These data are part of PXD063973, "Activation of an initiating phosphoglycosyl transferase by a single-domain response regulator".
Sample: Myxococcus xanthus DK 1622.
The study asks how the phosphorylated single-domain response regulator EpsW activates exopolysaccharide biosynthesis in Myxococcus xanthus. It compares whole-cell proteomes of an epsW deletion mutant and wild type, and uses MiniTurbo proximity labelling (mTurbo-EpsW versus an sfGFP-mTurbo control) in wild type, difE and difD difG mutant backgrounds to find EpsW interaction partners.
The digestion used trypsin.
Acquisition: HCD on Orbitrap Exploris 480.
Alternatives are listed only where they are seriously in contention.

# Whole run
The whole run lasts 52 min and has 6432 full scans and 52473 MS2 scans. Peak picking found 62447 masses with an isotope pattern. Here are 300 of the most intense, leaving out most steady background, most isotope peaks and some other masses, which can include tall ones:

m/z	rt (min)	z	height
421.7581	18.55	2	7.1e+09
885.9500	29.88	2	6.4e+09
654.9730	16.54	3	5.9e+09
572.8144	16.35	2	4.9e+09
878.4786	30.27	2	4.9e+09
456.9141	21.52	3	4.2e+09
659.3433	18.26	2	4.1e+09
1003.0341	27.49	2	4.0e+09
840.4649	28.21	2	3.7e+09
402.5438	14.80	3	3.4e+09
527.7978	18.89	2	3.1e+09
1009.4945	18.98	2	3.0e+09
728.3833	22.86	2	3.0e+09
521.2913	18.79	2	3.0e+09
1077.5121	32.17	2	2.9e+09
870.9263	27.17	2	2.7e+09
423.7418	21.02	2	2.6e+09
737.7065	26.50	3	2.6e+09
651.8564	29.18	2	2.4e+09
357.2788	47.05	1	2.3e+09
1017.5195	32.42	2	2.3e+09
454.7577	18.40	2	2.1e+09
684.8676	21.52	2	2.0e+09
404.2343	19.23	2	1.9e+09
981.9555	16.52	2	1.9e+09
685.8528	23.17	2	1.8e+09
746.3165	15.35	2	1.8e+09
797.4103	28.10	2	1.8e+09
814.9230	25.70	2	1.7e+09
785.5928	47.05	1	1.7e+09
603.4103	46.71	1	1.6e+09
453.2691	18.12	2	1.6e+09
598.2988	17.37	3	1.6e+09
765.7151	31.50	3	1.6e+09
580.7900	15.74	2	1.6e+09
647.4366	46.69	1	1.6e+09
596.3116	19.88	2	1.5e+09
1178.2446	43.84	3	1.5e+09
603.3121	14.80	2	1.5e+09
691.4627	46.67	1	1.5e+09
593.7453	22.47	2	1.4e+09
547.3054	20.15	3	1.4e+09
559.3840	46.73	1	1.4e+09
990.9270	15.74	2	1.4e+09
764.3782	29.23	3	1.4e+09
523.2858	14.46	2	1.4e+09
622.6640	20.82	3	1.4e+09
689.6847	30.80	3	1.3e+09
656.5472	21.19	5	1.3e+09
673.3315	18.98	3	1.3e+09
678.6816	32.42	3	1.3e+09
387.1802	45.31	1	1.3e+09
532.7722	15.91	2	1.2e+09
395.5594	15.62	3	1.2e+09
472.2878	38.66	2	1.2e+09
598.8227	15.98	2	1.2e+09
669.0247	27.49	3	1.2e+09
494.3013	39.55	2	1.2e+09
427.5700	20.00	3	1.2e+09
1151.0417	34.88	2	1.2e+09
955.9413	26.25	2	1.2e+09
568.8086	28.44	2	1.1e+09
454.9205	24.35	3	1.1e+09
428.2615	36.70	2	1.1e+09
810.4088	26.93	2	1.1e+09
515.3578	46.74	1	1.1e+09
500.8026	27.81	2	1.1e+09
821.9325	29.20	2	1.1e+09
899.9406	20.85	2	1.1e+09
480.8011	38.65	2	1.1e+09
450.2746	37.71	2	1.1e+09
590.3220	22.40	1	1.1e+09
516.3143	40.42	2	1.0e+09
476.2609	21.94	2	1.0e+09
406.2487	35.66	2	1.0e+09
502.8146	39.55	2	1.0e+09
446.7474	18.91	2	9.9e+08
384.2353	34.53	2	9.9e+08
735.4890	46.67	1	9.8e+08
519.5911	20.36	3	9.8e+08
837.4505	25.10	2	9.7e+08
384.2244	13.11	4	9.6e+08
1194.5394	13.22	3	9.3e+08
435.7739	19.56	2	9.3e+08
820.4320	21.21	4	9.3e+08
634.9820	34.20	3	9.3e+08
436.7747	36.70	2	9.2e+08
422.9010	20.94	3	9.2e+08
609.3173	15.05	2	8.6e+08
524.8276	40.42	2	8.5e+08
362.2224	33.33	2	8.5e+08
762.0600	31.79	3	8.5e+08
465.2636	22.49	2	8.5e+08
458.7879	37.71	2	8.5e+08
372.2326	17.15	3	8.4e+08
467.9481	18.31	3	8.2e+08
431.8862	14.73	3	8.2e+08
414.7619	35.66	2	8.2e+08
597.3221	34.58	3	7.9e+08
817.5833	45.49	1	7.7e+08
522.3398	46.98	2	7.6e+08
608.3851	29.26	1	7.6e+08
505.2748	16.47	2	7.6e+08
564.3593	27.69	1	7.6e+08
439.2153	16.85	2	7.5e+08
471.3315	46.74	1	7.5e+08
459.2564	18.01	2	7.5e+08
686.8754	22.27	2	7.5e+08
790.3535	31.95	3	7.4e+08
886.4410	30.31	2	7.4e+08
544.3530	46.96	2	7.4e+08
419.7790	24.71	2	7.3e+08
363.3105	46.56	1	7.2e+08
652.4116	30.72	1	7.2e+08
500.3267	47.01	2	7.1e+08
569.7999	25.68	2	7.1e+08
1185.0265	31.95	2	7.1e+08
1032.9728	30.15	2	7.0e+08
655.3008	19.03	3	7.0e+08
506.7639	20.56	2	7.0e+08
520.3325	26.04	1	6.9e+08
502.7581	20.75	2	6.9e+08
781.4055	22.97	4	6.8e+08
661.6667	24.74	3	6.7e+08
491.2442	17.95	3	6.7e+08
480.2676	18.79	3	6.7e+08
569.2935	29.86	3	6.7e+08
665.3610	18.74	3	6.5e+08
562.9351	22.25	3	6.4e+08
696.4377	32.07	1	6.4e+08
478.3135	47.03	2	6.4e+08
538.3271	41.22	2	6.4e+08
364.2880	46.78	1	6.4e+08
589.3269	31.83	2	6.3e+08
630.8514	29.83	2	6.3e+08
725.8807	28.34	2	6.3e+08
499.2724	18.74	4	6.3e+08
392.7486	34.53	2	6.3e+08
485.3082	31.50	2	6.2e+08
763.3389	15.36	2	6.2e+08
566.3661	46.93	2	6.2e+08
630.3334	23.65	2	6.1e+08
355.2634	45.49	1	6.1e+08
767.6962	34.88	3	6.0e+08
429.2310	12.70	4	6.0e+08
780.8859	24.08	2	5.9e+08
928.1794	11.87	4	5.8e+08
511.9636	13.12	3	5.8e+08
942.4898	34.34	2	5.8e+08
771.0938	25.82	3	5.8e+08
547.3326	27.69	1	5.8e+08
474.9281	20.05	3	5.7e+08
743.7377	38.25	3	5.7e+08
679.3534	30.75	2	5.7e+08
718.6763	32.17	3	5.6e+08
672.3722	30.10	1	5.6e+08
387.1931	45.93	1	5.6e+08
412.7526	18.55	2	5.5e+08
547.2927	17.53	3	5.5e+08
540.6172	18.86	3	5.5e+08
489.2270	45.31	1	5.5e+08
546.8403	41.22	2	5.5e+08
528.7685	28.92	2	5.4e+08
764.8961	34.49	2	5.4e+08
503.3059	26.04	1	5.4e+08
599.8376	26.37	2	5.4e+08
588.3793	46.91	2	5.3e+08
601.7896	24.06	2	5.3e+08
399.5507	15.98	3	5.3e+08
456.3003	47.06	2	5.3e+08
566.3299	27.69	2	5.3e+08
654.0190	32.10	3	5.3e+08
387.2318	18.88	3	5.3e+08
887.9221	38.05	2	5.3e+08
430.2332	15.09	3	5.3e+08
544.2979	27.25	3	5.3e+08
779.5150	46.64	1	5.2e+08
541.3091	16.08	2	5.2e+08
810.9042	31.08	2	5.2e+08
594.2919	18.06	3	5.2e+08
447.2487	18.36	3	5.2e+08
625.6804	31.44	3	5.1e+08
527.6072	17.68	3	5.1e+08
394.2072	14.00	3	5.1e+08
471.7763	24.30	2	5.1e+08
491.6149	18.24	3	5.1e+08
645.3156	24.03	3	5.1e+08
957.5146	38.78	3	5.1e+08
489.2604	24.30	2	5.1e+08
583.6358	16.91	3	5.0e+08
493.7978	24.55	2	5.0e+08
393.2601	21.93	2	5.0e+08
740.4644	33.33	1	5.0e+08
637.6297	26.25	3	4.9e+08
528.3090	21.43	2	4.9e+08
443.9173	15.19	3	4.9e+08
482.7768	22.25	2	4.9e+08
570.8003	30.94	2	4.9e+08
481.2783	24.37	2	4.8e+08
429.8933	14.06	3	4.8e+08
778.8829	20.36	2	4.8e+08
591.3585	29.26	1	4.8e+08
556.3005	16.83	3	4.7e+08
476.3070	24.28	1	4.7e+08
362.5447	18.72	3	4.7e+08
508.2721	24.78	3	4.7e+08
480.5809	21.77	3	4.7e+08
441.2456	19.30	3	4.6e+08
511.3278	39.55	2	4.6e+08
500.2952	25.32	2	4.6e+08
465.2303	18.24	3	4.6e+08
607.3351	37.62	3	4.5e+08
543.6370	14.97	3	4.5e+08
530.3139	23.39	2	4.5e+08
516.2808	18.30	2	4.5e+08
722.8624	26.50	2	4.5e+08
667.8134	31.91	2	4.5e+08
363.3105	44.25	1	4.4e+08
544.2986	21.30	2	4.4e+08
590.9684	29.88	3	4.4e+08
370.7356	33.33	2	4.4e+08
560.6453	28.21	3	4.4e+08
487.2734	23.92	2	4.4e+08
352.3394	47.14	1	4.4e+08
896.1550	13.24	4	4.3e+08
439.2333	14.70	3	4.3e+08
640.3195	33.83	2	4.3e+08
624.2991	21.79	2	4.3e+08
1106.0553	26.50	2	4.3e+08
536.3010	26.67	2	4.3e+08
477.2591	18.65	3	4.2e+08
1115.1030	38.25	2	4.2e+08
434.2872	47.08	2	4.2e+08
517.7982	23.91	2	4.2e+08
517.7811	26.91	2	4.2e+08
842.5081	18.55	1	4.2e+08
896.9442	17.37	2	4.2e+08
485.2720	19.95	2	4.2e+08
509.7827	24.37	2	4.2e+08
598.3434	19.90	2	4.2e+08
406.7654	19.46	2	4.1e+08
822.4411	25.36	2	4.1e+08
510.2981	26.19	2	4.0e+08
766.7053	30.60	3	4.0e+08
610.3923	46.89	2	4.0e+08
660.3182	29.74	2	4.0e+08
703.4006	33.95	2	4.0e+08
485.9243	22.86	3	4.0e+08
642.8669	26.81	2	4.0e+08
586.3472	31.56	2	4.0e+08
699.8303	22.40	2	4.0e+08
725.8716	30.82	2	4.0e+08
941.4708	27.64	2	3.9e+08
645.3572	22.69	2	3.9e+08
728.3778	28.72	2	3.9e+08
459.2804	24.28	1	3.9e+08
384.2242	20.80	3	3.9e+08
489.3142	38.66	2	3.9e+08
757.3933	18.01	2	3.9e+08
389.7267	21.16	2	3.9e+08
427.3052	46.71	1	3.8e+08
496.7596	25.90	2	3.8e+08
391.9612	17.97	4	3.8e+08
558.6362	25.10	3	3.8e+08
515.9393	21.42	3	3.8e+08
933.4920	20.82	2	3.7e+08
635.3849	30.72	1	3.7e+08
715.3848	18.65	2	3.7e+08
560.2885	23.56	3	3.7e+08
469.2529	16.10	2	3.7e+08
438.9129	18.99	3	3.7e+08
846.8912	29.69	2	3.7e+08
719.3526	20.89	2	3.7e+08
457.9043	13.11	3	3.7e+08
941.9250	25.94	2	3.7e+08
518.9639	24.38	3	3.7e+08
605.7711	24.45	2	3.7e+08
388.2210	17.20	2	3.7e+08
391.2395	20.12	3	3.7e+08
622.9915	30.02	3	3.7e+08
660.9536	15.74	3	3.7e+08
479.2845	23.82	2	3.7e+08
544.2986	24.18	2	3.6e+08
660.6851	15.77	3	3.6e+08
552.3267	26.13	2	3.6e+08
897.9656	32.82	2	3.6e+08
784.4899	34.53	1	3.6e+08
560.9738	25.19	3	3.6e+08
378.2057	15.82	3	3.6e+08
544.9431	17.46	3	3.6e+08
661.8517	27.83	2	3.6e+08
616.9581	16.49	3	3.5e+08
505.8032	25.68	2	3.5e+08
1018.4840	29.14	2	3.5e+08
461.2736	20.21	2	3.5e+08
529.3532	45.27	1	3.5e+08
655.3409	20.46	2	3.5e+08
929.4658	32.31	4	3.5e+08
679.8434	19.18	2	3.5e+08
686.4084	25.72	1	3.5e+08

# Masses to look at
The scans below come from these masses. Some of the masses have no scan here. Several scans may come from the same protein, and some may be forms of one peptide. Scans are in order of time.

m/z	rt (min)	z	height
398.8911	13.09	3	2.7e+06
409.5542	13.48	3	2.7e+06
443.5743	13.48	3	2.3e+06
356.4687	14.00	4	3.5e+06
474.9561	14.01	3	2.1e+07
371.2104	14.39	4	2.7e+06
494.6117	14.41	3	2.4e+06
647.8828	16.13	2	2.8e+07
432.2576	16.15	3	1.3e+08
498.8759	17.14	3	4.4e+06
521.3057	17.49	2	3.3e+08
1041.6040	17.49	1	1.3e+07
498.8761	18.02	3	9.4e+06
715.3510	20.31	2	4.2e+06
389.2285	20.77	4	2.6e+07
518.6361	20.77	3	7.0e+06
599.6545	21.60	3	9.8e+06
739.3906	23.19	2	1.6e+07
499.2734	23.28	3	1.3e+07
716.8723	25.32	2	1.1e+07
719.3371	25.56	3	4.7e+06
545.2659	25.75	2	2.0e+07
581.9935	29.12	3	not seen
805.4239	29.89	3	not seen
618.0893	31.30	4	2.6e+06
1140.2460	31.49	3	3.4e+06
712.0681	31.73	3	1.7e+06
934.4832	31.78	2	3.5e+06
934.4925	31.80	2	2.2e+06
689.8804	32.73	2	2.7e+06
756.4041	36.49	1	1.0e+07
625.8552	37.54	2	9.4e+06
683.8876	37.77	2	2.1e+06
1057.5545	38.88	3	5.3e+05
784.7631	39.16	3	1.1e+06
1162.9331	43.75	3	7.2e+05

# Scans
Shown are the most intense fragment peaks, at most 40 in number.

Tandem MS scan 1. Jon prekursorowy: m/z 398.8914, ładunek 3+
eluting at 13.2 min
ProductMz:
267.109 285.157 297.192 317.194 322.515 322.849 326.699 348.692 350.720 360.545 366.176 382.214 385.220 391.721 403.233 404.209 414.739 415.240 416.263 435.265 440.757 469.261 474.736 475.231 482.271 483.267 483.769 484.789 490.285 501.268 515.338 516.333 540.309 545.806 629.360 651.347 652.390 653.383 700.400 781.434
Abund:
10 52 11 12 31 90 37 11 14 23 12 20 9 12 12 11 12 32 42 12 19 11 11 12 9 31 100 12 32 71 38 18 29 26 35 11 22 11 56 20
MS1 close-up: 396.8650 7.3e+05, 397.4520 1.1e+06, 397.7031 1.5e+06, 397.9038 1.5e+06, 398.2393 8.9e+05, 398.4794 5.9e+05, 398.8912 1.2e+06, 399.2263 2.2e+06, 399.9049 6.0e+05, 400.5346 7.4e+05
Peak assignments:
y3	317.194
y6++	326.699
internal-VEH	366.176
y7-H2O++	382.214
y4	416.263
y8++	440.757
y9++	490.285
y5	515.338
y10-NH3++	545.806
y6	652.390
y7	781.434
Matches:
- SQVVEHVVAAR	99%

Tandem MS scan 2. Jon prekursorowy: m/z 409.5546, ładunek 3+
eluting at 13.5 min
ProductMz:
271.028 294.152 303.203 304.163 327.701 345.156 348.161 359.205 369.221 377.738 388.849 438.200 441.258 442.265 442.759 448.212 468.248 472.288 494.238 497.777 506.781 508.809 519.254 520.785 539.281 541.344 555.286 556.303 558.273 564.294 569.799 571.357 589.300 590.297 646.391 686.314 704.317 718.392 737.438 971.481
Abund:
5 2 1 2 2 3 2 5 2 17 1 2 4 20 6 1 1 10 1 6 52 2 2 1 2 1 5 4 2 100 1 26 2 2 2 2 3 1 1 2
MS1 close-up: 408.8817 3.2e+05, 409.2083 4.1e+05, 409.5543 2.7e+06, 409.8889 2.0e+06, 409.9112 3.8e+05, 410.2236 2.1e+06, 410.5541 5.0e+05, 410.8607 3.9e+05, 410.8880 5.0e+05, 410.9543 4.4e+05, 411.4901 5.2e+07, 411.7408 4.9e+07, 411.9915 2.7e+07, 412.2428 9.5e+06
Peak assignments:
y7-NH3++	369.221
y7++	377.738
y8++	442.265
y9-H2O++	497.777
y9++	506.781
y5	541.344
y10-H2O++	555.286
y10++	564.294
b6	686.314
y7-NH3	737.438
Matches:
- VDEEGRVPIGR	99%

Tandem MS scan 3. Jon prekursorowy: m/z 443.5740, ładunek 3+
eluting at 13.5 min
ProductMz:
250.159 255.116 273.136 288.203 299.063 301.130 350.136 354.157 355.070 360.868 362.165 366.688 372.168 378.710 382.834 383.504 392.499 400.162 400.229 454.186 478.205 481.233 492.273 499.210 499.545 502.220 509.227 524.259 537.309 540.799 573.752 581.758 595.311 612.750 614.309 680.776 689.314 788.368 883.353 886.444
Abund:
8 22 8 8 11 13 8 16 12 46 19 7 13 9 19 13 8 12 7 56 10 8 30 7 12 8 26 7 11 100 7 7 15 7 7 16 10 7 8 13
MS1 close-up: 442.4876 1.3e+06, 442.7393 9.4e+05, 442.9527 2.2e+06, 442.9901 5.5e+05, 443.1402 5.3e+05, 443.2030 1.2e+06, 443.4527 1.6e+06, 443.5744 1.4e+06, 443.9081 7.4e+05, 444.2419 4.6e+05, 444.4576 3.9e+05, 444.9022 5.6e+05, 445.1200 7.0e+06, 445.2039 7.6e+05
Peak assignments:
y4++	250.159
y11+++	360.868
y7++	378.710
y10++	492.273
y11++	540.799
Matches:
- FTPVGAGAEPARR	90%

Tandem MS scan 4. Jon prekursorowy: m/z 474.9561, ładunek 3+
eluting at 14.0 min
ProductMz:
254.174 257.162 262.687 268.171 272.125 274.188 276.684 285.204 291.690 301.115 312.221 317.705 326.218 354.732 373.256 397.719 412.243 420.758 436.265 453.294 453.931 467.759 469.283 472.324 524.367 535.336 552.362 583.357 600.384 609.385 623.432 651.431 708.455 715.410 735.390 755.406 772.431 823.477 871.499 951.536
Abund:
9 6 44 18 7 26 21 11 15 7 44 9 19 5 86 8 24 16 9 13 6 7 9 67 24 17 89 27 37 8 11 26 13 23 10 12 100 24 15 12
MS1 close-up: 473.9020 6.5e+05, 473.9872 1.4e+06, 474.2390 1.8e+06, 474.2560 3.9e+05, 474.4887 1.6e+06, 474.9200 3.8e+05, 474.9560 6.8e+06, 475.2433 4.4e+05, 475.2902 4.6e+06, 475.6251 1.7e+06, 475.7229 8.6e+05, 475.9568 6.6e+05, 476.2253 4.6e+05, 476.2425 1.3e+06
Peak assignments:
y2-NH3	257.162
b5-NH3++	268.171
internal-VGD	272.125
y2	274.188
b5++	276.684
b2	285.204
internal-GDQ	301.115
b6-NH3++	317.705
b6++	326.218
b7++	354.732
y3	373.256
b8++	412.243
b4-NH3	436.265
b4	453.294
b9-NH3++	467.759
parent-NH3+++	469.283
y4	472.324
a5	524.367
b5-NH3	535.336
b5	552.362
y5-NH3	583.357
y5	600.384
a6	623.432
b6	651.431
b7	708.455
y6	715.410
y7-NH3	755.406
y7	772.431
b8	823.477
y8	871.499
b9	951.536
Matches:
- KRPAVVGDQVVVR	99%

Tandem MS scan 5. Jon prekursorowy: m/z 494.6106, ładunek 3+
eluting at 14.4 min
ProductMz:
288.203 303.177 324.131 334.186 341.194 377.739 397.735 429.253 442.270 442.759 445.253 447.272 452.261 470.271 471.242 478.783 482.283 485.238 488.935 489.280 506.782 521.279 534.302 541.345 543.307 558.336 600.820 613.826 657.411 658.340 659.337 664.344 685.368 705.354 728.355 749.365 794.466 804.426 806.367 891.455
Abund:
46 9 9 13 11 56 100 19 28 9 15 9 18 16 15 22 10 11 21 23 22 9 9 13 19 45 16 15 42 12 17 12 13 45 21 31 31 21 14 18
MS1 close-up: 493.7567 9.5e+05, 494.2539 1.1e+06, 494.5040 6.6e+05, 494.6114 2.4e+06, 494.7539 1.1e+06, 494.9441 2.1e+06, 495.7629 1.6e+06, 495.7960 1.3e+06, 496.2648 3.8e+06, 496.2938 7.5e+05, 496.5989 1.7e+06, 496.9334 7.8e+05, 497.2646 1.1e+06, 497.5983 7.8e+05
Compared with scan 2, the neutral mass is about 255.17 Da heavier. Recurring here: that scan's y5, y7++ and y9++.
Peak assignments:
y7++	377.739
b4-H2O	452.261
b4	470.271
b8++	471.242
parent-NH3+++	488.935
y9++	506.782
y5	541.345
y11++	613.826
b6	728.355
Matches:
- VRVDEEGRVPIGR	90%

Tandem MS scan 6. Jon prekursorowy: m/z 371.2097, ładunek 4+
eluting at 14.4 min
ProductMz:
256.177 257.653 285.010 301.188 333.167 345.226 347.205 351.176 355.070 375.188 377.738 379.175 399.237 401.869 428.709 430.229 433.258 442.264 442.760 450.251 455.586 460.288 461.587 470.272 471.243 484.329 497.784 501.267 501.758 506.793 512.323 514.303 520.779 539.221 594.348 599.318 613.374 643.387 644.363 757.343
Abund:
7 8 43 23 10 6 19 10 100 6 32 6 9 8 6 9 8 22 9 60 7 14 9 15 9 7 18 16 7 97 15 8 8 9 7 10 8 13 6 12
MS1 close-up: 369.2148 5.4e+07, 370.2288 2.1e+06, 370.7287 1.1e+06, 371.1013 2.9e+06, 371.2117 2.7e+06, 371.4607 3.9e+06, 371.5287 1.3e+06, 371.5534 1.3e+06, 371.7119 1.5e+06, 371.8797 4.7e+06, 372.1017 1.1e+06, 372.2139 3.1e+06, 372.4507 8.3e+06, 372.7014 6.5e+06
The same neutral mass as scan 5, at another charge and at about the same time. The peaks in common include that scan's b4, b8++ and y7++.
Peak assignments:
b2	256.177
y3	345.226
y7++	377.738
y8-H2O++	433.258
y8++	442.264
y12+++	461.587
b4	470.272
b8++	471.243
b9++	520.779
b5	599.318
Matches:
- VRVDEEGRVPIGR	99%

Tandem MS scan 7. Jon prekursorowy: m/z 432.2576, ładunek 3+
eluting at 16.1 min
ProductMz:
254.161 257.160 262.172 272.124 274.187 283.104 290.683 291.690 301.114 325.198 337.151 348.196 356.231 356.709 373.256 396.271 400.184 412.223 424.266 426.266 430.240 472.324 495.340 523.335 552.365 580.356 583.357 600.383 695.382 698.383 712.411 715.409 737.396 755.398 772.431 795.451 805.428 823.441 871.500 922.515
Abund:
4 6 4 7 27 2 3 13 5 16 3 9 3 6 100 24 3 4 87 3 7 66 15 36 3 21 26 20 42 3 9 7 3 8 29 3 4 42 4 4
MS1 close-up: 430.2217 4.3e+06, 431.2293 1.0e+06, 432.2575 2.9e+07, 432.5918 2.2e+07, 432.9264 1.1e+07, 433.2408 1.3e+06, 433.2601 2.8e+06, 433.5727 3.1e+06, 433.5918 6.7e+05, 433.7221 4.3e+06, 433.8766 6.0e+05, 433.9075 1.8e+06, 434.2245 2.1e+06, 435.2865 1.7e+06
Against scan 4, the neutral mass is about 128.10 Da lighter. Shared peaks include that scan's y2, y3, y4, y5, y6, y7 and y8. Shifted by that mass, divided by the ion's charge: that scan's b4 to 325.198 (b3 here), b5 to 424.266 (b4 here), b6 to 523.335 (b5 here), b6++ to 262.172 (b5++ here), b7 to 580.356 (b6 here).
Peak assignments:
b2	254.161
y2-NH3	257.160
b5++	262.172
internal-VGD	272.124
y2	274.187
b6++	290.683
internal-GDQ	301.114
b3	325.198
b7++	348.196
y3-NH3	356.231
y3	373.256
a4	396.271
internal-VGDQ	400.184
b8++	412.223
b4	424.266
y4	472.324
a5	495.340
b5	523.335
a6	552.365
b6	580.356
y5-NH3	583.357
y5	600.383
b7	695.382
y6-NH3	698.383
y6	715.409
y7-NH3	755.398
y7	772.431
a8	795.451
b8-H2O	805.428
b8	823.441
y8	871.500
b9	922.515
Matches:
- RPAVVGDQVVVR	99%

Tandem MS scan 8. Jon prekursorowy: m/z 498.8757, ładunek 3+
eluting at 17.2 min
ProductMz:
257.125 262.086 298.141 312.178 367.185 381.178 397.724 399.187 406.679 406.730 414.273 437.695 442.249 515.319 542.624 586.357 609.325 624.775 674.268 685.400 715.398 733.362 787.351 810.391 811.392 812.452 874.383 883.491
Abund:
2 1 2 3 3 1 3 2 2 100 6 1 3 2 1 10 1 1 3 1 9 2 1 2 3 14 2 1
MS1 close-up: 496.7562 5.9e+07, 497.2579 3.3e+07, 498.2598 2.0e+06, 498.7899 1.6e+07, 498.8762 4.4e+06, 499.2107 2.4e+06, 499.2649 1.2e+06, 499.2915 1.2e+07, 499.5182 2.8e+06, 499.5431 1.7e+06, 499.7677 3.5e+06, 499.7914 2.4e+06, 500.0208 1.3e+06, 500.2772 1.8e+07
Peak assignments:
y2	312.178
y7++	437.695
y10++	624.775
y5	674.268
y6	787.351
y7	874.383
Matches:
- DMM(ox)NLSLSC(cam)DHR	85%
- none of these	15%
Likely also present: LAPEATPLGK, charge 2, m/z 498.79; its peaks: y4 414.273, y5 515.319, y6 586.357, y7 715.398, y8 812.452, y9 883.491

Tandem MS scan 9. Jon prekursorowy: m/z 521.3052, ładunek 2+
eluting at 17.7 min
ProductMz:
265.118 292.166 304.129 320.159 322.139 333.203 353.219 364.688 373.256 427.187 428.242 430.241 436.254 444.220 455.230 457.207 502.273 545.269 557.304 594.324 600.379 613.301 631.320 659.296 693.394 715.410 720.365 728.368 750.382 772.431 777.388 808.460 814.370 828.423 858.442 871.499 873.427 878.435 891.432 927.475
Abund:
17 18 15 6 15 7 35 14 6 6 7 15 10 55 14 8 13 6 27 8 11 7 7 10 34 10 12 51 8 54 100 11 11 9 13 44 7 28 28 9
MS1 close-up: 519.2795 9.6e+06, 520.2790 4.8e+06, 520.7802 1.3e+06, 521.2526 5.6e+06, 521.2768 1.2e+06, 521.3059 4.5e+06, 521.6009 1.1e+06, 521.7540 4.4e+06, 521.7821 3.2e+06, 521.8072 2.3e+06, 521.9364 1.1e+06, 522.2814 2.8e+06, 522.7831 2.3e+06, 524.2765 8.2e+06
Compared with scan 7, the neutral mass is about 253.16 Da lighter. Recurring here: that scan's y3, y5, y6, y7 and y8.
Peak assignments:
y3	373.256
y8++	436.254
y5	600.379
y6	715.410
y7	772.431
y8	871.499
Matches:
- AVVGDQVVVR	99%

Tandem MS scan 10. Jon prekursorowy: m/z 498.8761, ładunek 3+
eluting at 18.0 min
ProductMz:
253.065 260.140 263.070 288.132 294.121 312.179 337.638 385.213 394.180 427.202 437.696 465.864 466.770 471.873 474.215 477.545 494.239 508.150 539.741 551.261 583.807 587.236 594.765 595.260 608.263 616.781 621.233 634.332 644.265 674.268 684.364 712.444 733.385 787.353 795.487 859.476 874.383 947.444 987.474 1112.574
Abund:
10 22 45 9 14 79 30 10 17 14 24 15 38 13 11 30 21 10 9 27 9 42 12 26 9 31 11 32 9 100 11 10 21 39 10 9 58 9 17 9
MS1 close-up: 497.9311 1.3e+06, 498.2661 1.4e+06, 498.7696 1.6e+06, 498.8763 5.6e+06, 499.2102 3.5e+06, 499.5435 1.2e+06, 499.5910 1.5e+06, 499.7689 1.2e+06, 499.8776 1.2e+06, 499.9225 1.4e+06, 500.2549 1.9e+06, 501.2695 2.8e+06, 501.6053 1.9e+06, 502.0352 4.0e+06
The same precursor as scan 8. A modification may sit on another residue here, which would move the fragments between the two sites. The peaks in common include that scan's y2, y5, y6, y7 and y7++.
Peak assignments:
b2	263.070
y4++	294.121
y2	312.179
y5++	337.638
y6++	394.180
y3	427.202
y7++	437.696
parent-CH4SO+++	477.545
y8++	494.239
b4	508.150
y9++	551.261
y4	587.236
y10-NH3++	608.263
y10++	616.781
b5	621.233
y5	674.268
y6	787.353
y7	874.383
y8	987.474
Matches:
- DM(ox)MNLSLSC(cam)DHR	99%

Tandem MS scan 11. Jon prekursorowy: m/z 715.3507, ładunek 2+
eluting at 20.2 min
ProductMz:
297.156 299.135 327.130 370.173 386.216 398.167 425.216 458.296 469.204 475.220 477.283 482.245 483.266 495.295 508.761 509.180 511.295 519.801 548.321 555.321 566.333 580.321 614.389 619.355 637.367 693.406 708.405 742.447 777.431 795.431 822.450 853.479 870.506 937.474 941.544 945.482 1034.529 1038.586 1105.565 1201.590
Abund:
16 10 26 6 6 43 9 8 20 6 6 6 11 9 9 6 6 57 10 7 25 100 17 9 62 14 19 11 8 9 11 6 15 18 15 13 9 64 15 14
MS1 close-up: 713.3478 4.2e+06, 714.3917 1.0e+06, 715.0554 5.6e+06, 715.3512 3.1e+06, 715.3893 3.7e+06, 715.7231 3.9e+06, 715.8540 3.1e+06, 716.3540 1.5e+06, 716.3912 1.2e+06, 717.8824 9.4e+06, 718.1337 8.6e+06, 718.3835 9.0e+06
Peak assignments:
y4	386.216
b4-H2O	475.220
y5	483.266
y6	580.321
y7	693.406
y8	822.450
y9	937.474
y11	1201.590
Matches:
- EVYTDELPPGPGR	99%

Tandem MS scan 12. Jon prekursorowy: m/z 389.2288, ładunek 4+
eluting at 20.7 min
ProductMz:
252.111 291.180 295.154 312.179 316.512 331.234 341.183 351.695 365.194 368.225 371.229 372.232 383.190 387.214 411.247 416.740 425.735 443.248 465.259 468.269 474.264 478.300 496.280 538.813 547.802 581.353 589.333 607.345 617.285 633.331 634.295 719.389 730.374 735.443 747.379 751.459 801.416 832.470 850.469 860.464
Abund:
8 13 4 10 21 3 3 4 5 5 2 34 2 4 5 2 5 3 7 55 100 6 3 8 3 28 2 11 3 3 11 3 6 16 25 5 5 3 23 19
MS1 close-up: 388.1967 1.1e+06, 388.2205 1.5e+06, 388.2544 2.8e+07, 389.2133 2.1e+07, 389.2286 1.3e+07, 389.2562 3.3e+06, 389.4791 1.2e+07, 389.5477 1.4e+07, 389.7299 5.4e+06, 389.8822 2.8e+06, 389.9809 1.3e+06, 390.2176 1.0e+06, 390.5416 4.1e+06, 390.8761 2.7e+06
Peak assignments:
y5++	291.180
y2-NH3	295.154
y2	312.179
internal-INH	365.194
internal-PEVG	383.190
y3	411.247
y12+++	443.248
y4	468.269
internal-PEVGI	496.280
y10++	538.813
y5	581.353
y11++	607.345
y7	751.459
a8	832.470
b8	860.464
Matches:
- IINHPEVGILGVHR	99%

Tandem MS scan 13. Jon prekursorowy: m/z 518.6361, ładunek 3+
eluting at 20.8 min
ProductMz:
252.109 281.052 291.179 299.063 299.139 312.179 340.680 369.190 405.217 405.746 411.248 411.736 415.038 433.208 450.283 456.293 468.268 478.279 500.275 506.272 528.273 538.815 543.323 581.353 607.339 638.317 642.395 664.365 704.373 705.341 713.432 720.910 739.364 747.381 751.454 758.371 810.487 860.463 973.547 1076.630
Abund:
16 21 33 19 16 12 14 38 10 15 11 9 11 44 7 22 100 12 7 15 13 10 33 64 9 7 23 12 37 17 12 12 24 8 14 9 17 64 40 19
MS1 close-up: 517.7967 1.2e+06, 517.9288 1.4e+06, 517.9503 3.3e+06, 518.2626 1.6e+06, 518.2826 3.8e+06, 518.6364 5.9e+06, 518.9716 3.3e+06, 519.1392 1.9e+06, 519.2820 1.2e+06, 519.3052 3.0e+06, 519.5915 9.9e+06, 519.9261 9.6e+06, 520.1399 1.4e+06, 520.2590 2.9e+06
The same neutral mass as scan 12, at another charge and at about the same time. The peaks in common include scan 12's y2, y3, y4, y5, y5++, y7, y10++ and y11++.
Peak assignments:
internal-NH	252.109
y5++	291.179
y2	312.179
y3	411.248
a4	450.283
y4	468.268
b4	478.279
y10++	538.815
y5	581.353
y11++	607.339
y12++	664.365
b6	704.373
y13++	720.910
y7	751.454
b8	860.463
b9	973.547
y10	1076.630
Matches:
- IINHPEVGILGVHR	99%

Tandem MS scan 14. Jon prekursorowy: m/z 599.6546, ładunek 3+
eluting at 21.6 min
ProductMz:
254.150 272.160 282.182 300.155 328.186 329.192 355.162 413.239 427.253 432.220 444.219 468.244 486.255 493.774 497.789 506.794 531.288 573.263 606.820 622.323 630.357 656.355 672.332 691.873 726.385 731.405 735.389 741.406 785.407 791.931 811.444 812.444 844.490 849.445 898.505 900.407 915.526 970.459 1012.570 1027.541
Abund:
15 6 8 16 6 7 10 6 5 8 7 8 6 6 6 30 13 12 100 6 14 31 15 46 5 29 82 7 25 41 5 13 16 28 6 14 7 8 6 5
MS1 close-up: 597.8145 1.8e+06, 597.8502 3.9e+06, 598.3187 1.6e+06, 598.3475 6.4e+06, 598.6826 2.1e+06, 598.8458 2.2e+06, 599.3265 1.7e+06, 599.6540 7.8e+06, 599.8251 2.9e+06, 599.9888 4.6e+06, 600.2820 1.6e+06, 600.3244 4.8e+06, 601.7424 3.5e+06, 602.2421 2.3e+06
Peak assignments:
internal-LSA-H2O	254.150
internal-LSA	272.160
b3	328.186
b5-H2O	468.244
b5	486.255
y9++	493.774
y11++	606.820
y6	630.357
y12++	656.355
y13++	691.873
y14-H2O++	726.385
y14++	735.389
y15++	791.931
y16++	849.445
Matches:
- VDLSAVPEAERPSALSR	99%
Likely also present: ADPALTVVGEAR, charge 2, m/z 599.83; its peaks: b4 355.162, y4 432.220, y5 531.288, y7 731.405, y8 844.490, y9 915.526

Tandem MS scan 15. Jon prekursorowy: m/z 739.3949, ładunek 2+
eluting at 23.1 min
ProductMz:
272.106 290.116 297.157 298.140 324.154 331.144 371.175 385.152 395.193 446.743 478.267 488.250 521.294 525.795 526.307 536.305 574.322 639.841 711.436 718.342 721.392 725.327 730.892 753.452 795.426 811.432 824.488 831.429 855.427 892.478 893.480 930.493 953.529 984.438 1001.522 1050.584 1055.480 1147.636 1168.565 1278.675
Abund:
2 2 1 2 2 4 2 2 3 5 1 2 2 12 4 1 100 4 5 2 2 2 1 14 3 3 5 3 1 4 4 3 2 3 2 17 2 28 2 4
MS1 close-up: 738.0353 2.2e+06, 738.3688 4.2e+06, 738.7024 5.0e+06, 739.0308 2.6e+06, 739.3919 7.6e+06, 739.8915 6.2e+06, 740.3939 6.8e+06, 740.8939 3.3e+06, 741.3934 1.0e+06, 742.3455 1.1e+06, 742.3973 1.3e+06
Peak assignments:
internal-PEP	324.154
b3	331.144
y8++	525.795
y9++	574.322
y6	824.488
y8	1050.584
y9	1147.636
Matches:
- VAC(cam)PEPHRRVTR	50%
- none of these	50%

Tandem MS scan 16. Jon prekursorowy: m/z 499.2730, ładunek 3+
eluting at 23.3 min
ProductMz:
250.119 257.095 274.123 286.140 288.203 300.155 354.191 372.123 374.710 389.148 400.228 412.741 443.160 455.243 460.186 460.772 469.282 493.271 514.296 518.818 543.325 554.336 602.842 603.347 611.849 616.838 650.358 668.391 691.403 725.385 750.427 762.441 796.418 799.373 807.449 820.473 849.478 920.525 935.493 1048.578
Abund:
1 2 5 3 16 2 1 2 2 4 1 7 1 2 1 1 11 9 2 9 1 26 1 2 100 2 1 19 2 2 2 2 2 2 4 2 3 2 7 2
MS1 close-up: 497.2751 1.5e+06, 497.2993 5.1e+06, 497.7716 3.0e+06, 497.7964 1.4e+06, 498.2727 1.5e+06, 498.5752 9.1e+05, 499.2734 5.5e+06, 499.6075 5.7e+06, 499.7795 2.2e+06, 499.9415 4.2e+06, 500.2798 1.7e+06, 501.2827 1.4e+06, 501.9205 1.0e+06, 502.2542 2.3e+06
Peak assignments:
b2	274.123
internal-DAV	286.140
y2	288.203
internal-LDA	300.155
b3	389.148
y7++	412.741
b4	460.186
y8-NH3++	460.772
y8++	469.282
parent-H2O+++	493.271
y4	514.296
y9++	518.818
y10++	554.336
y11-H2O++	602.842
y11++	611.849
y12++	668.391
y6-NH3	750.427
y7-NH3	807.449
y8-NH3	920.525
Matches:
- C(cam)LDAVLGPRPELR	99%

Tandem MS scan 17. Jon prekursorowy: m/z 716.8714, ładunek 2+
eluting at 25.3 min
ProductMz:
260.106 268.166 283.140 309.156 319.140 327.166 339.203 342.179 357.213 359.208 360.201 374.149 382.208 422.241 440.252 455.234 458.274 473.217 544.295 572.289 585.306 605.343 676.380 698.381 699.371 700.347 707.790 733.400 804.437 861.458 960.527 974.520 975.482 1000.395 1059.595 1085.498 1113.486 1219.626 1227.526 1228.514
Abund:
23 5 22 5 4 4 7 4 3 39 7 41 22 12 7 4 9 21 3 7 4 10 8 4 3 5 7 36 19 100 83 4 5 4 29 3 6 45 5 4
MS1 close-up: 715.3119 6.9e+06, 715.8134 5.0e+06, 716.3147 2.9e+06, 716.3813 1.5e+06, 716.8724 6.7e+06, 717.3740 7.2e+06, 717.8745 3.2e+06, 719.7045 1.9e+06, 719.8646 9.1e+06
Peak assignments:
internal-VC(cam)	260.106
y3-NH3	342.179
y3	359.208
b3	374.149
y4	458.274
b4	473.217
a5	544.295
b5	572.289
y5	605.343
y6	676.380
b7	700.347
y7	733.400
y8	804.437
y9	861.458
y10	960.527
b10	975.482
y11	1059.595
y12	1219.626
Matches:
- NVC(cam)VVGAGAFVPSR	99%

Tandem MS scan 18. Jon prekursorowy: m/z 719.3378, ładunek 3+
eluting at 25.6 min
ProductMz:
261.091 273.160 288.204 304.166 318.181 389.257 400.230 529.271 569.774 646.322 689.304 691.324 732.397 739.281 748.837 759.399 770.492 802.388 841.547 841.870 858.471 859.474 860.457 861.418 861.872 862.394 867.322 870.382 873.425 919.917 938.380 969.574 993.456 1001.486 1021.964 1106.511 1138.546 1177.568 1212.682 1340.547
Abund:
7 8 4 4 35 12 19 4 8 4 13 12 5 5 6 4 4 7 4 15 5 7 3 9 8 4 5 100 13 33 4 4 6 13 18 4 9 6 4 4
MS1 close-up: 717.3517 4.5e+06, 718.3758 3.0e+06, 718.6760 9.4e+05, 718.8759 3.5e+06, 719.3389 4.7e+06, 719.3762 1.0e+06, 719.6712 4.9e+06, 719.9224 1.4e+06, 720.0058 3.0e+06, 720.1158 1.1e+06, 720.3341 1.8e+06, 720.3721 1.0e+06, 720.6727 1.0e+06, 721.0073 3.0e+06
Peak assignments:
internal-GFV	304.166
b3	318.181
y4	400.230
y5	529.271
y10++	569.774
y6	689.304
y12++	691.324
y13++	748.837
y7	802.388
y15++	841.870
y16-NH3++	861.872
y16++	870.382
y8	873.425
y17++	919.917
y18++	993.456
y9	1001.486
y19++	1021.964
y10	1138.546
Matches:
- LGFVGGEDGWHQAIC(cam)EPGAR	99%

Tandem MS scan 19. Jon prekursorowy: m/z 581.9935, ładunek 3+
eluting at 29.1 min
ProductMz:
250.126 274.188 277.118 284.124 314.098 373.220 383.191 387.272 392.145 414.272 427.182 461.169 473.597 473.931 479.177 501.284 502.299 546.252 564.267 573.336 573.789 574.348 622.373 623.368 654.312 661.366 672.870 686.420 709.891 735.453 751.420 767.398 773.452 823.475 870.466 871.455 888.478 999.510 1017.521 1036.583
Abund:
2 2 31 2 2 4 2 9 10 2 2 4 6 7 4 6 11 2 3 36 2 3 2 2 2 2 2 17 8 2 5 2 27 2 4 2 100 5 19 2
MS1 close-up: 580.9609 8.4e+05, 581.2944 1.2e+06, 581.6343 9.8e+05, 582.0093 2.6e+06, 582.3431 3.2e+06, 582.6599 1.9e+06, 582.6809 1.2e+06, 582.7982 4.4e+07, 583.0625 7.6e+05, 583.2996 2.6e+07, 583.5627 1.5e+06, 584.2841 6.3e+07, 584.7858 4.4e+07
Peak assignments:
y4	414.272
y15+++	501.284
y6	622.373
y7	735.453
y15++	751.420
Matches:
- IEPGEVEAALLAHPAVK	90%
Likely also present: FEDSLADLVR, charge 2, m/z 582.80; its peaks: y2 274.188, b2 277.118, y3 387.272, b3 392.145, b4 479.177, y4 502.299, y5 573.336, y6 686.420, y7 773.452, y8 888.478, y9 1017.521

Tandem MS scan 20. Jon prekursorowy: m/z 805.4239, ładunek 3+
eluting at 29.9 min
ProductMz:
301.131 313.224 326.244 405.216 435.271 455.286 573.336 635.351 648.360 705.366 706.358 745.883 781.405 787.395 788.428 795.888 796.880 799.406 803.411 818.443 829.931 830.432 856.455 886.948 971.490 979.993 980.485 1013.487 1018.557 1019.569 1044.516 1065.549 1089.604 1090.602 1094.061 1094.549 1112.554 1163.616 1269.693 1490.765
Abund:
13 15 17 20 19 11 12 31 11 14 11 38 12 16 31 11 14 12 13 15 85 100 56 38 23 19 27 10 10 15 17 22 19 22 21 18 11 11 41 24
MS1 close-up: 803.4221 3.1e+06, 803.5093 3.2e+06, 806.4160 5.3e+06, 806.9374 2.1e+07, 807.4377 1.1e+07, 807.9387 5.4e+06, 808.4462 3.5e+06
Peak assignments:
internal-WN	301.131
b3	326.244
b4	455.286
y5	573.336
y14++	745.883
y15++	781.405
parent-NH3+++	799.406
y16++	829.931
y16++ iso1	830.432
y8	856.455
y17++	886.948
b18++	971.490
y18++	979.993
y19++	1044.516
y20++	1094.061
y11	1163.616
y14	1490.765
Matches:
- LLVEWNPAPTEGHLPADTLPSR via the M+1 peak	99%

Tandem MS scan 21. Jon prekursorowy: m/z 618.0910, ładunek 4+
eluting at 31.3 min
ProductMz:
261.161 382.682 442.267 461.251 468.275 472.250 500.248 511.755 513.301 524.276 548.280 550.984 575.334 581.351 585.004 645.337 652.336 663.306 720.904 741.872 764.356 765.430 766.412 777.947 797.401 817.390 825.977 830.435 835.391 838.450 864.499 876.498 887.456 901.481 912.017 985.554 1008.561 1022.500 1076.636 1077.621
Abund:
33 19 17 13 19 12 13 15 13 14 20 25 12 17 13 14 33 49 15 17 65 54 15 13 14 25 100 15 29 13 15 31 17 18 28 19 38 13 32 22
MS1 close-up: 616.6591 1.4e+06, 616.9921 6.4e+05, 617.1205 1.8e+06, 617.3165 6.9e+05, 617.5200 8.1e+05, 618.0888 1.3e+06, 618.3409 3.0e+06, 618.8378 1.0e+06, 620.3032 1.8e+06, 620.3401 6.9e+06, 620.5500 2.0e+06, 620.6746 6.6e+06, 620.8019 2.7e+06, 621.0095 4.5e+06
Relative to scan 13, this peptide measures about 915.45 Da heavier. Recurring here: that scan's y4, y5, y10 and y13++.
Peak assignments:
y4	468.275
a6	472.250
b6	500.248
y15+++	550.984
internal-PIINH	575.334
y5	581.351
y13++	720.904
y15++	825.977
y16++	876.498
y17++	912.017
y18++	985.554
y10	1076.636
Matches:
- GQSGGLFATPIINHPEVGILGVHR	90%

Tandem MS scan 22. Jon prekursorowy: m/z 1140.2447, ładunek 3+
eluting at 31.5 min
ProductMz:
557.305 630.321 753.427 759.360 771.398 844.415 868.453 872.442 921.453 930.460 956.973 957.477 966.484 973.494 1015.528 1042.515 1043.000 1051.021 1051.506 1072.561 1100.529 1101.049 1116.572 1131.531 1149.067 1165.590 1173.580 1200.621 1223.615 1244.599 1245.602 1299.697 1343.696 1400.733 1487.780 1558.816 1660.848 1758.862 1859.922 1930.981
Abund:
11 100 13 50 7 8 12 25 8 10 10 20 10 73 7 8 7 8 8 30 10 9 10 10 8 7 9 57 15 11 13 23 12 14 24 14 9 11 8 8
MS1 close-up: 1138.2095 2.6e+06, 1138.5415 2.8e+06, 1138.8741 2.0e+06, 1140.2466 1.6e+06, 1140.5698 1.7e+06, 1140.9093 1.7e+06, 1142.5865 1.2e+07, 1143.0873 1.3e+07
Peak assignments:
b5	557.305
y5	630.321
b7	753.427
y6	759.360
b15-NH3++	771.398
b16++	844.415
b8	868.453
y7	872.442
b18-H2O++	921.453
b18++	930.460
b19-H2O++	956.973
b19-NH3++	957.477
y8	973.494
b9	1015.528
b21-H2O++	1051.021
b21-NH3++	1051.506
y9	1072.561
b22-H2O++	1100.529
b22-NH3++	1101.049
b10	1116.572
b11	1173.580
y10	1200.621
y11	1299.697
b13	1343.696
y12	1400.733
y13	1487.780
b15	1558.816
b17	1758.862
b18	1859.922
b19	1930.981
Matches:
- EASRLPVDFTGGLNTEATASTVQVTLEPEQTR via the M+1 peak	98%

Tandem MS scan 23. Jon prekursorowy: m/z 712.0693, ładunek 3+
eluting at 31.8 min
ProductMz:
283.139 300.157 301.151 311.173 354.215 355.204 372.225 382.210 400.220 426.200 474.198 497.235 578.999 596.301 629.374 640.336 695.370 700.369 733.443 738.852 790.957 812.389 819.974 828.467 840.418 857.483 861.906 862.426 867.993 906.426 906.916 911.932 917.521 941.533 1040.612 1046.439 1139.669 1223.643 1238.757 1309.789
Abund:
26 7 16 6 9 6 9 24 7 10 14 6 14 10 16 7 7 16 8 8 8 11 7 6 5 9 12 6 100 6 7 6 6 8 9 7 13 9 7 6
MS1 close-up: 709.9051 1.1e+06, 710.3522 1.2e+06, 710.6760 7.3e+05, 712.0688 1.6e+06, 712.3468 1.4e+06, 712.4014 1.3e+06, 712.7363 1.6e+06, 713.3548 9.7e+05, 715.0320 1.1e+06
Peak assignments:
b4-H2O	283.139
b4	301.151
a5	372.225
b5-H2O	382.210
b5	400.220
internal-PGN(deam)GV	426.200
internal-PGN(deam)GVA	497.235
y6	700.369
y14++	733.443
y15++	790.957
y7	828.467
y17++	867.993
y18++	917.521
y8	941.533
y9	1040.612
y10	1139.669
y11	1238.757
y12	1309.789
Matches:
- AAGTVPGN(deam)GVAVVVLKPLEDAR	98%

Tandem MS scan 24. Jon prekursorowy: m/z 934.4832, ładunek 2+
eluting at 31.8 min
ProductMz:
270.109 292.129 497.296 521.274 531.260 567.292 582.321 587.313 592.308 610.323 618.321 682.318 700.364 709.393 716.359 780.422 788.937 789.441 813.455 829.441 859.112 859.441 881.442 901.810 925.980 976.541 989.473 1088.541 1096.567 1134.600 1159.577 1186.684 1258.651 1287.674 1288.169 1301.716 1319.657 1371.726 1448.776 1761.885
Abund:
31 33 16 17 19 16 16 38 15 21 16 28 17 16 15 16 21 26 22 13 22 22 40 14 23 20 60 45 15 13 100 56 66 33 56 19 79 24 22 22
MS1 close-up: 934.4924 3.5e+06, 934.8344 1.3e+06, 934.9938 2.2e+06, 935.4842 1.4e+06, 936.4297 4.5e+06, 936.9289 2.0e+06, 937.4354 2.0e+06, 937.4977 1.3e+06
Peak assignments:
internal-GPD	270.109
a7	582.321
y5	587.313
b7-H2O	592.308
b7	610.323
b8	709.393
y6	716.359
b9	780.422
y7	829.441
parent-NH3++	925.980
y8	989.473
y9	1088.541
b12-H2O	1134.600
y10	1159.577
y11	1258.651
y12	1371.726
Matches:
- GVGPDALVAVC(cam)LEPSVER	90%

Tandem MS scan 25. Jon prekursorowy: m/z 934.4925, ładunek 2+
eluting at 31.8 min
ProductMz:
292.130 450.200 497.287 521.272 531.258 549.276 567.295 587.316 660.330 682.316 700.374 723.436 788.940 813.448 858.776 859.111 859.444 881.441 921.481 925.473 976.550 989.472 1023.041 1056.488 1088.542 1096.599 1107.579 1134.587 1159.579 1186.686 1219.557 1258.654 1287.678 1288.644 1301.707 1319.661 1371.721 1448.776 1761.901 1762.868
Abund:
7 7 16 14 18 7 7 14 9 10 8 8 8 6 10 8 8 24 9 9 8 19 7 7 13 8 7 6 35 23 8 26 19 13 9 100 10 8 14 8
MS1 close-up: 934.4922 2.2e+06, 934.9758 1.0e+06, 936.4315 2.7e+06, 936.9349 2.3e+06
The same precursor as scan 24 and at about the same time. The peaks in common include that scan's y5, y8, y9, y10, y11 and y12.
Peak assignments:
y5	587.316
parent-H2O++	925.473
y8	989.472
y9	1088.542
y10	1159.579
y11	1258.654
y12	1371.721
Matches:
- GVGPDALVAVC(cam)LEPSVER	90%

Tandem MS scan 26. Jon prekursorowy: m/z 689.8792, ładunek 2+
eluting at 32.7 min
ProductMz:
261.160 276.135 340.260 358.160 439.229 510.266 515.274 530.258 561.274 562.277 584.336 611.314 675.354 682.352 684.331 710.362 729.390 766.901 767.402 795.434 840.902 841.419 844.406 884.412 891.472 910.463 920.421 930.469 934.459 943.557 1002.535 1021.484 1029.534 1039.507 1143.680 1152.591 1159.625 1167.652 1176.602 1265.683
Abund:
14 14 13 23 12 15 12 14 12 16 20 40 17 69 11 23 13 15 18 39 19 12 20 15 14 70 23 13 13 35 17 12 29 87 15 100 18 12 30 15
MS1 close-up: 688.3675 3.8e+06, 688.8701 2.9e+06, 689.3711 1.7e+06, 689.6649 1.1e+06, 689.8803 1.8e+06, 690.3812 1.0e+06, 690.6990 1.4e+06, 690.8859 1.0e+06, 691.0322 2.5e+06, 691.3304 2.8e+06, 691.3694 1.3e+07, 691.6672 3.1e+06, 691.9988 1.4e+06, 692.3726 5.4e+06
Peak assignments:
b3	340.260
internal-LED	358.160
y3	439.229
y4	510.266
b5	584.336
y5	611.314
y6	682.352
y7	795.434
y8	910.463
y9-H2O	1021.484
y9	1039.507
y10	1152.591
y11	1265.683
Matches:
- ILLEDLATAYTR	99%

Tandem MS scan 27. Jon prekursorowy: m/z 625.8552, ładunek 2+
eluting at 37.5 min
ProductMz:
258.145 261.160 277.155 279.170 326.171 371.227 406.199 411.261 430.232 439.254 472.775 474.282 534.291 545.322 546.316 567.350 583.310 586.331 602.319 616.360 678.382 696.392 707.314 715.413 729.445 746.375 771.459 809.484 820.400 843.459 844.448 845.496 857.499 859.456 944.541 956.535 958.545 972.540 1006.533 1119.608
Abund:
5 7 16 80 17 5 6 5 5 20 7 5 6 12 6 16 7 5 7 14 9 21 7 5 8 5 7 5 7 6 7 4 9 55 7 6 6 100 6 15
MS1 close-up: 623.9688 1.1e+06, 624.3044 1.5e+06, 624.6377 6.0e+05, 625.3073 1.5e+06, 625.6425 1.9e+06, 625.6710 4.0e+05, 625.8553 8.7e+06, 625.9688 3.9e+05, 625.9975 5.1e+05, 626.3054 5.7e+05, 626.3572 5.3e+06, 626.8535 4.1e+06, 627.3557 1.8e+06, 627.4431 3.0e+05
Peak assignments:
internal-EK	258.145
y2-H2O	261.160
b2	277.155
y2	279.170
internal-PDL	326.171
internal-LEK	371.227
b3	406.199
b7++	430.232
internal-PDLL	439.254
b4	534.291
b6	746.375
b7	859.456
a8	944.541
b8	972.540
b9	1119.608
Matches:
- YLEKPDLLFL	99%

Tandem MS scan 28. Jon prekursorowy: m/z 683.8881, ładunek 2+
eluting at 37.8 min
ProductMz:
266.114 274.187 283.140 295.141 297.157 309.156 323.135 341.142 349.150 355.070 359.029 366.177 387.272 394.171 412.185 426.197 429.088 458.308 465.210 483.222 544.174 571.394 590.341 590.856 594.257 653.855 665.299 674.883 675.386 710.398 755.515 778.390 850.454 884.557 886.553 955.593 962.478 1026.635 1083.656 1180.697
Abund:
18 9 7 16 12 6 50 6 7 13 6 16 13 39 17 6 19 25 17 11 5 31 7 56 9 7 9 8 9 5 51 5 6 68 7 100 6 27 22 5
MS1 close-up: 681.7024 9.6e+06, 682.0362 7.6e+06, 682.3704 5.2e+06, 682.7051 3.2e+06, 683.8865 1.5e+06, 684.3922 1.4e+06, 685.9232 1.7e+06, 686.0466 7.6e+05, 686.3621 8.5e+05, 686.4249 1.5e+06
Peak assignments:
b3-H2O	266.114
y2	274.187
internal-GPGA	283.140
internal-PGAA	297.157
b4-H2O	323.135
b4	341.142
y3	387.272
b5-H2O	394.171
b5	412.185
internal-PGAAE	426.197
y4	458.308
b6-H2O	465.210
b6	483.222
y5	571.394
y12++	590.856
b7-H2O	594.257
b8-H2O	665.299
parent-H2O++	674.883
parent-H2O++ iso1	675.386
y7	755.515
y8	884.557
y9	955.593
y10	1026.635
y11	1083.656
y12	1180.697
Matches:
- EGPGAAEALLALVR	99%

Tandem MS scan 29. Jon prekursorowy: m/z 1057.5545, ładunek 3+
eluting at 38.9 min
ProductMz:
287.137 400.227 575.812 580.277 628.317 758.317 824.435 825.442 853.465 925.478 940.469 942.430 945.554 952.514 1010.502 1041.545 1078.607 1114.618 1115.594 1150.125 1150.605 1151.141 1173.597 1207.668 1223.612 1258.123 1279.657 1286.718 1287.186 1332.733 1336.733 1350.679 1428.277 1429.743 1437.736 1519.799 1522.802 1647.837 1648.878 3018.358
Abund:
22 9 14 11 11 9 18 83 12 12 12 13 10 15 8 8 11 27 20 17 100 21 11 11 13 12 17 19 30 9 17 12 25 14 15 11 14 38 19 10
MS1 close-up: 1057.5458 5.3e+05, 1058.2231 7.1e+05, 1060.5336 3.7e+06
Peak assignments:
y3	400.227
y10++	575.812
b7-H2O	580.277
internal-PSVC(cam)IA	628.317
b8	758.317
y15++	824.435
y7	825.442
y8	940.469
b10	942.430
y20++	1114.618
b22++	1115.594
y21++	1150.125
y10	1150.605
y11	1279.657
y12	1350.679
y26++	1428.277
y13	1437.736
b15	1522.802
y15	1647.837
Matches:
- GEGAPSVC(cam)IAPELKLPLSAEPLDPAAWQPR via the M+1 peak	90%

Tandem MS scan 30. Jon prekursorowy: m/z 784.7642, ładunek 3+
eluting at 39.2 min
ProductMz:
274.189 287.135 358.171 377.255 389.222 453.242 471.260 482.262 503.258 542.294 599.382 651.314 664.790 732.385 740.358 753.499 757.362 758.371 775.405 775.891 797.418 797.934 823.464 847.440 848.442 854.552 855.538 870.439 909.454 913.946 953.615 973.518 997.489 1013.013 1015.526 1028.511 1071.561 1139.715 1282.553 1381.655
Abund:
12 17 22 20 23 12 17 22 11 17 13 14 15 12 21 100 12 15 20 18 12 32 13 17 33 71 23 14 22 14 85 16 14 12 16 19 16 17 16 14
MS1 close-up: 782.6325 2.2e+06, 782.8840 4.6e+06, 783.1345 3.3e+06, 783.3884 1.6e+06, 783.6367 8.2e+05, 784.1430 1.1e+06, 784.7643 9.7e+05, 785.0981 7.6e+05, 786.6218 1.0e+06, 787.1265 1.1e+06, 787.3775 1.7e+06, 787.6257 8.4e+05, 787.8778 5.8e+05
Peak assignments:
b3	287.135
b4	358.171
y7++	377.255
b5-H2O	453.242
b5	471.260
b6	542.294
b8-H2O	740.358
y7	753.499
b8	758.371
y8	854.552
y9	953.615
y11	1139.715
b15-H2O	1381.655
Matches:
- ASQALASEPEASASVVTPIAALLR	90%

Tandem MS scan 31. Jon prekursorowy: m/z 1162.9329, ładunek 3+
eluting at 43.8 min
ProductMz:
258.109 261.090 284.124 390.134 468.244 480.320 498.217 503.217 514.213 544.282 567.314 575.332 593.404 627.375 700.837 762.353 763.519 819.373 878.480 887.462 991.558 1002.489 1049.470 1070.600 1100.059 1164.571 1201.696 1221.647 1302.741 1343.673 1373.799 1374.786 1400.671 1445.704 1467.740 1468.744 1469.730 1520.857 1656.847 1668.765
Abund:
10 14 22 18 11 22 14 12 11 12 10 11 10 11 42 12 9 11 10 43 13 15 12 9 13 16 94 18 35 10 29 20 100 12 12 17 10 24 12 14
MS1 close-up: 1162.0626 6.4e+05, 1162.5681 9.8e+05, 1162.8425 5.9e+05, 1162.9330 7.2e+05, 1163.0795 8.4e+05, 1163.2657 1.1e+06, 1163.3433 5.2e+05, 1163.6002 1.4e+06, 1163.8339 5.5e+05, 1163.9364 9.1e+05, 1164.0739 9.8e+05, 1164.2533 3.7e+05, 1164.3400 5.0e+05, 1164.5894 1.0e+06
Peak assignments:
b2	261.090
b3	390.134
b4	503.217
internal-PIINH	575.332
y6	627.375
y8	878.480
y9	991.558
b10-H2O	1049.470
y11	1201.696
y12	1302.741
y13	1373.799
y14	1520.857
Matches:
- MEELTGGTFTISSLGQSGGLFATPIINHPEVGIL	90%

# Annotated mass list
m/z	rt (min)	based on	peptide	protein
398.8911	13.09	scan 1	SQVVEHVVAAR	Phenolphthiocerol/phthiocerol polyketide synthase subunit E (Q1D592)
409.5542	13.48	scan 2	VDEEGRVPIGR	Phenolphthiocerol/phthiocerol polyketide synthase subunit E (Q1D592)
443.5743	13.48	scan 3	FTPVGAGAEPARR	Phenolphthiocerol/phthiocerol polyketide synthase subunit E (Q1D592)
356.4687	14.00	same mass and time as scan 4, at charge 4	KRPAVVGDQVVVR	Dihydrolipoamide acetyltransferase component of pyruvate dehydrogenase complex (Q1D4N1)
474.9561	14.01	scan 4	KRPAVVGDQVVVR	Dihydrolipoamide acetyltransferase component of pyruvate dehydrogenase complex (Q1D4N1)
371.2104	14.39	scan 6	VRVDEEGRVPIGR	Phenolphthiocerol/phthiocerol polyketide synthase subunit E (Q1D592)
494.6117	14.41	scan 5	VRVDEEGRVPIGR	Phenolphthiocerol/phthiocerol polyketide synthase subunit E (Q1D592)
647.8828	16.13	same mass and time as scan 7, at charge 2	RPAVVGDQVVVR	Dihydrolipoamide acetyltransferase component of pyruvate dehydrogenase complex (Q1D4N1)
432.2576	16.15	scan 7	RPAVVGDQVVVR	Dihydrolipoamide acetyltransferase component of pyruvate dehydrogenase complex (Q1D4N1)
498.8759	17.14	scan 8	DMM(ox)NLSLSC(cam)DHR	Dihydrolipoamide acetyltransferase component of pyruvate dehydrogenase complex (Q1D4N1)
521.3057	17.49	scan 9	AVVGDQVVVR	Dihydrolipoamide acetyltransferase component of pyruvate dehydrogenase complex (Q1D4N1)
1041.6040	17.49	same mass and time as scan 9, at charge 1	AVVGDQVVVR	Dihydrolipoamide acetyltransferase component of pyruvate dehydrogenase complex (Q1D4N1)
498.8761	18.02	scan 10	DM(ox)MNLSLSC(cam)DHR	Dihydrolipoamide acetyltransferase component of pyruvate dehydrogenase complex (Q1D4N1)
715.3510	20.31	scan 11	EVYTDELPPGPGR	Beta-ketoacyl-acyl carrier protein synthase (Q1CVW2)
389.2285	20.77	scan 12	IINHPEVGILGVHR	Dihydrolipoamide acetyltransferase component of pyruvate dehydrogenase complex (Q1D4N1)
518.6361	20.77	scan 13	IINHPEVGILGVHR	Dihydrolipoamide acetyltransferase component of pyruvate dehydrogenase complex (Q1D4N1)
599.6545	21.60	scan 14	VDLSAVPEAERPSALSR	Phenolphthiocerol/phthiocerol polyketide synthase subunit E (Q1D592)
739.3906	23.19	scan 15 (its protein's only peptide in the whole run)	VAC(cam)PEPHRRVTR (uncertain)	Uncharacterized protein (Q1DAC8), if the peptide is right (rests on one peptide)
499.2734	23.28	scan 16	C(cam)LDAVLGPRPELR	Beta-ketoacyl-acyl carrier protein synthase (Q1CVW2)
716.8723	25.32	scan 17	NVC(cam)VVGAGAFVPSR	Beta-ketoacyl-acyl carrier protein synthase (Q1CVW2)
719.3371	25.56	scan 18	LGFVGGEDGWHQAIC(cam)EPGAR	Phenolphthiocerol/phthiocerol polyketide synthase subunit E (Q1D592)
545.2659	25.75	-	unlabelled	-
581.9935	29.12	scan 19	IEPGEVEAALLAHPAVK	Phenolphthiocerol/phthiocerol polyketide synthase subunit E (Q1D592)
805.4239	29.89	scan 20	LLVEWNPAPTEGHLPADTLPSR via the M+1 peak	Phenolphthiocerol/phthiocerol polyketide synthase subunit E (Q1D592)
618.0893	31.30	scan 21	GQSGGLFATPIINHPEVGILGVHR	Dihydrolipoamide acetyltransferase component of pyruvate dehydrogenase complex (Q1D4N1)
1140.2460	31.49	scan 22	EASRLPVDFTGGLNTEATASTVQVTLEPEQTR via the M+1 peak	Phenolphthiocerol/phthiocerol polyketide synthase subunit E (Q1D592)
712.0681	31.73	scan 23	AAGTVPGN(deam)GVAVVVLKPLEDAR	Phenolphthiocerol/phthiocerol polyketide synthase subunit E (Q1D592)
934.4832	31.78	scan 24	GVGPDALVAVC(cam)LEPSVER	Phenolphthiocerol/phthiocerol polyketide synthase subunit E (Q1D592)
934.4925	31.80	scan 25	GVGPDALVAVC(cam)LEPSVER	Phenolphthiocerol/phthiocerol polyketide synthase subunit E (Q1D592)
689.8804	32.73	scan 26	ILLEDLATAYTR	Phenolphthiocerol/phthiocerol polyketide synthase subunit E (Q1D592)
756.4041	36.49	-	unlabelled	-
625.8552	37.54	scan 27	YLEKPDLLFL	Dihydrolipoamide acetyltransferase component of pyruvate dehydrogenase complex (Q1D4N1)
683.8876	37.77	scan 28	EGPGAAEALLALVR	Phenolphthiocerol/phthiocerol polyketide synthase subunit E (Q1D592)
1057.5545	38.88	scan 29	GEGAPSVC(cam)IAPELKLPLSAEPLDPAAWQPR via the M+1 peak	Phenolphthiocerol/phthiocerol polyketide synthase subunit E (Q1D592)
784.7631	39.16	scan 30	ASQALASEPEASASVVTPIAALLR	Phenolphthiocerol/phthiocerol polyketide synthase subunit E (Q1D592)
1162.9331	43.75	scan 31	MEELTGGTFTISSLGQSGGLFATPIINHPEVGIL	Dihydrolipoamide acetyltransferase component of pyruvate dehydrogenase complex (Q1D4N1)

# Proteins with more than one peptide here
- Scans 1, 2, 3, 5, 6, 14, 18, 19, 20, 22, 23, 24, 25, 26, 28, 29 and 30: 15 peptides of Phenolphthiocerol/phthiocerol polyketide synthase subunit E (MXAN_4001, Q1D592). These scans cover residues 238-259, 519-529, 1080-1109, 1457-1480, 1520-1537, 1696-1708, 2069-2082, 2707-2728, 3022-3034, 3126-3142, 3367-3386, 3392-3408, 3455-3466 and 3512-3543 of its 3780 residues.
- Scans 4, 7, 8, 9, 10, 12, 13, 21, 27 and 31: 8 peptides of Dihydrolipoamide acetyltransferase component of pyruvate dehydrogenase complex (MXAN_4217, Q1D4N1). These scans cover residues 323-360, 363-387 and 404-413 of its 416 residues.
- Scans 11, 16 and 17: 3 peptides of Beta-ketoacyl-acyl carrier protein synthase (MXAN_7353, Q1CVW2). These scans cover residues 4-17, 173-185 and 274-286 of its 370 residues.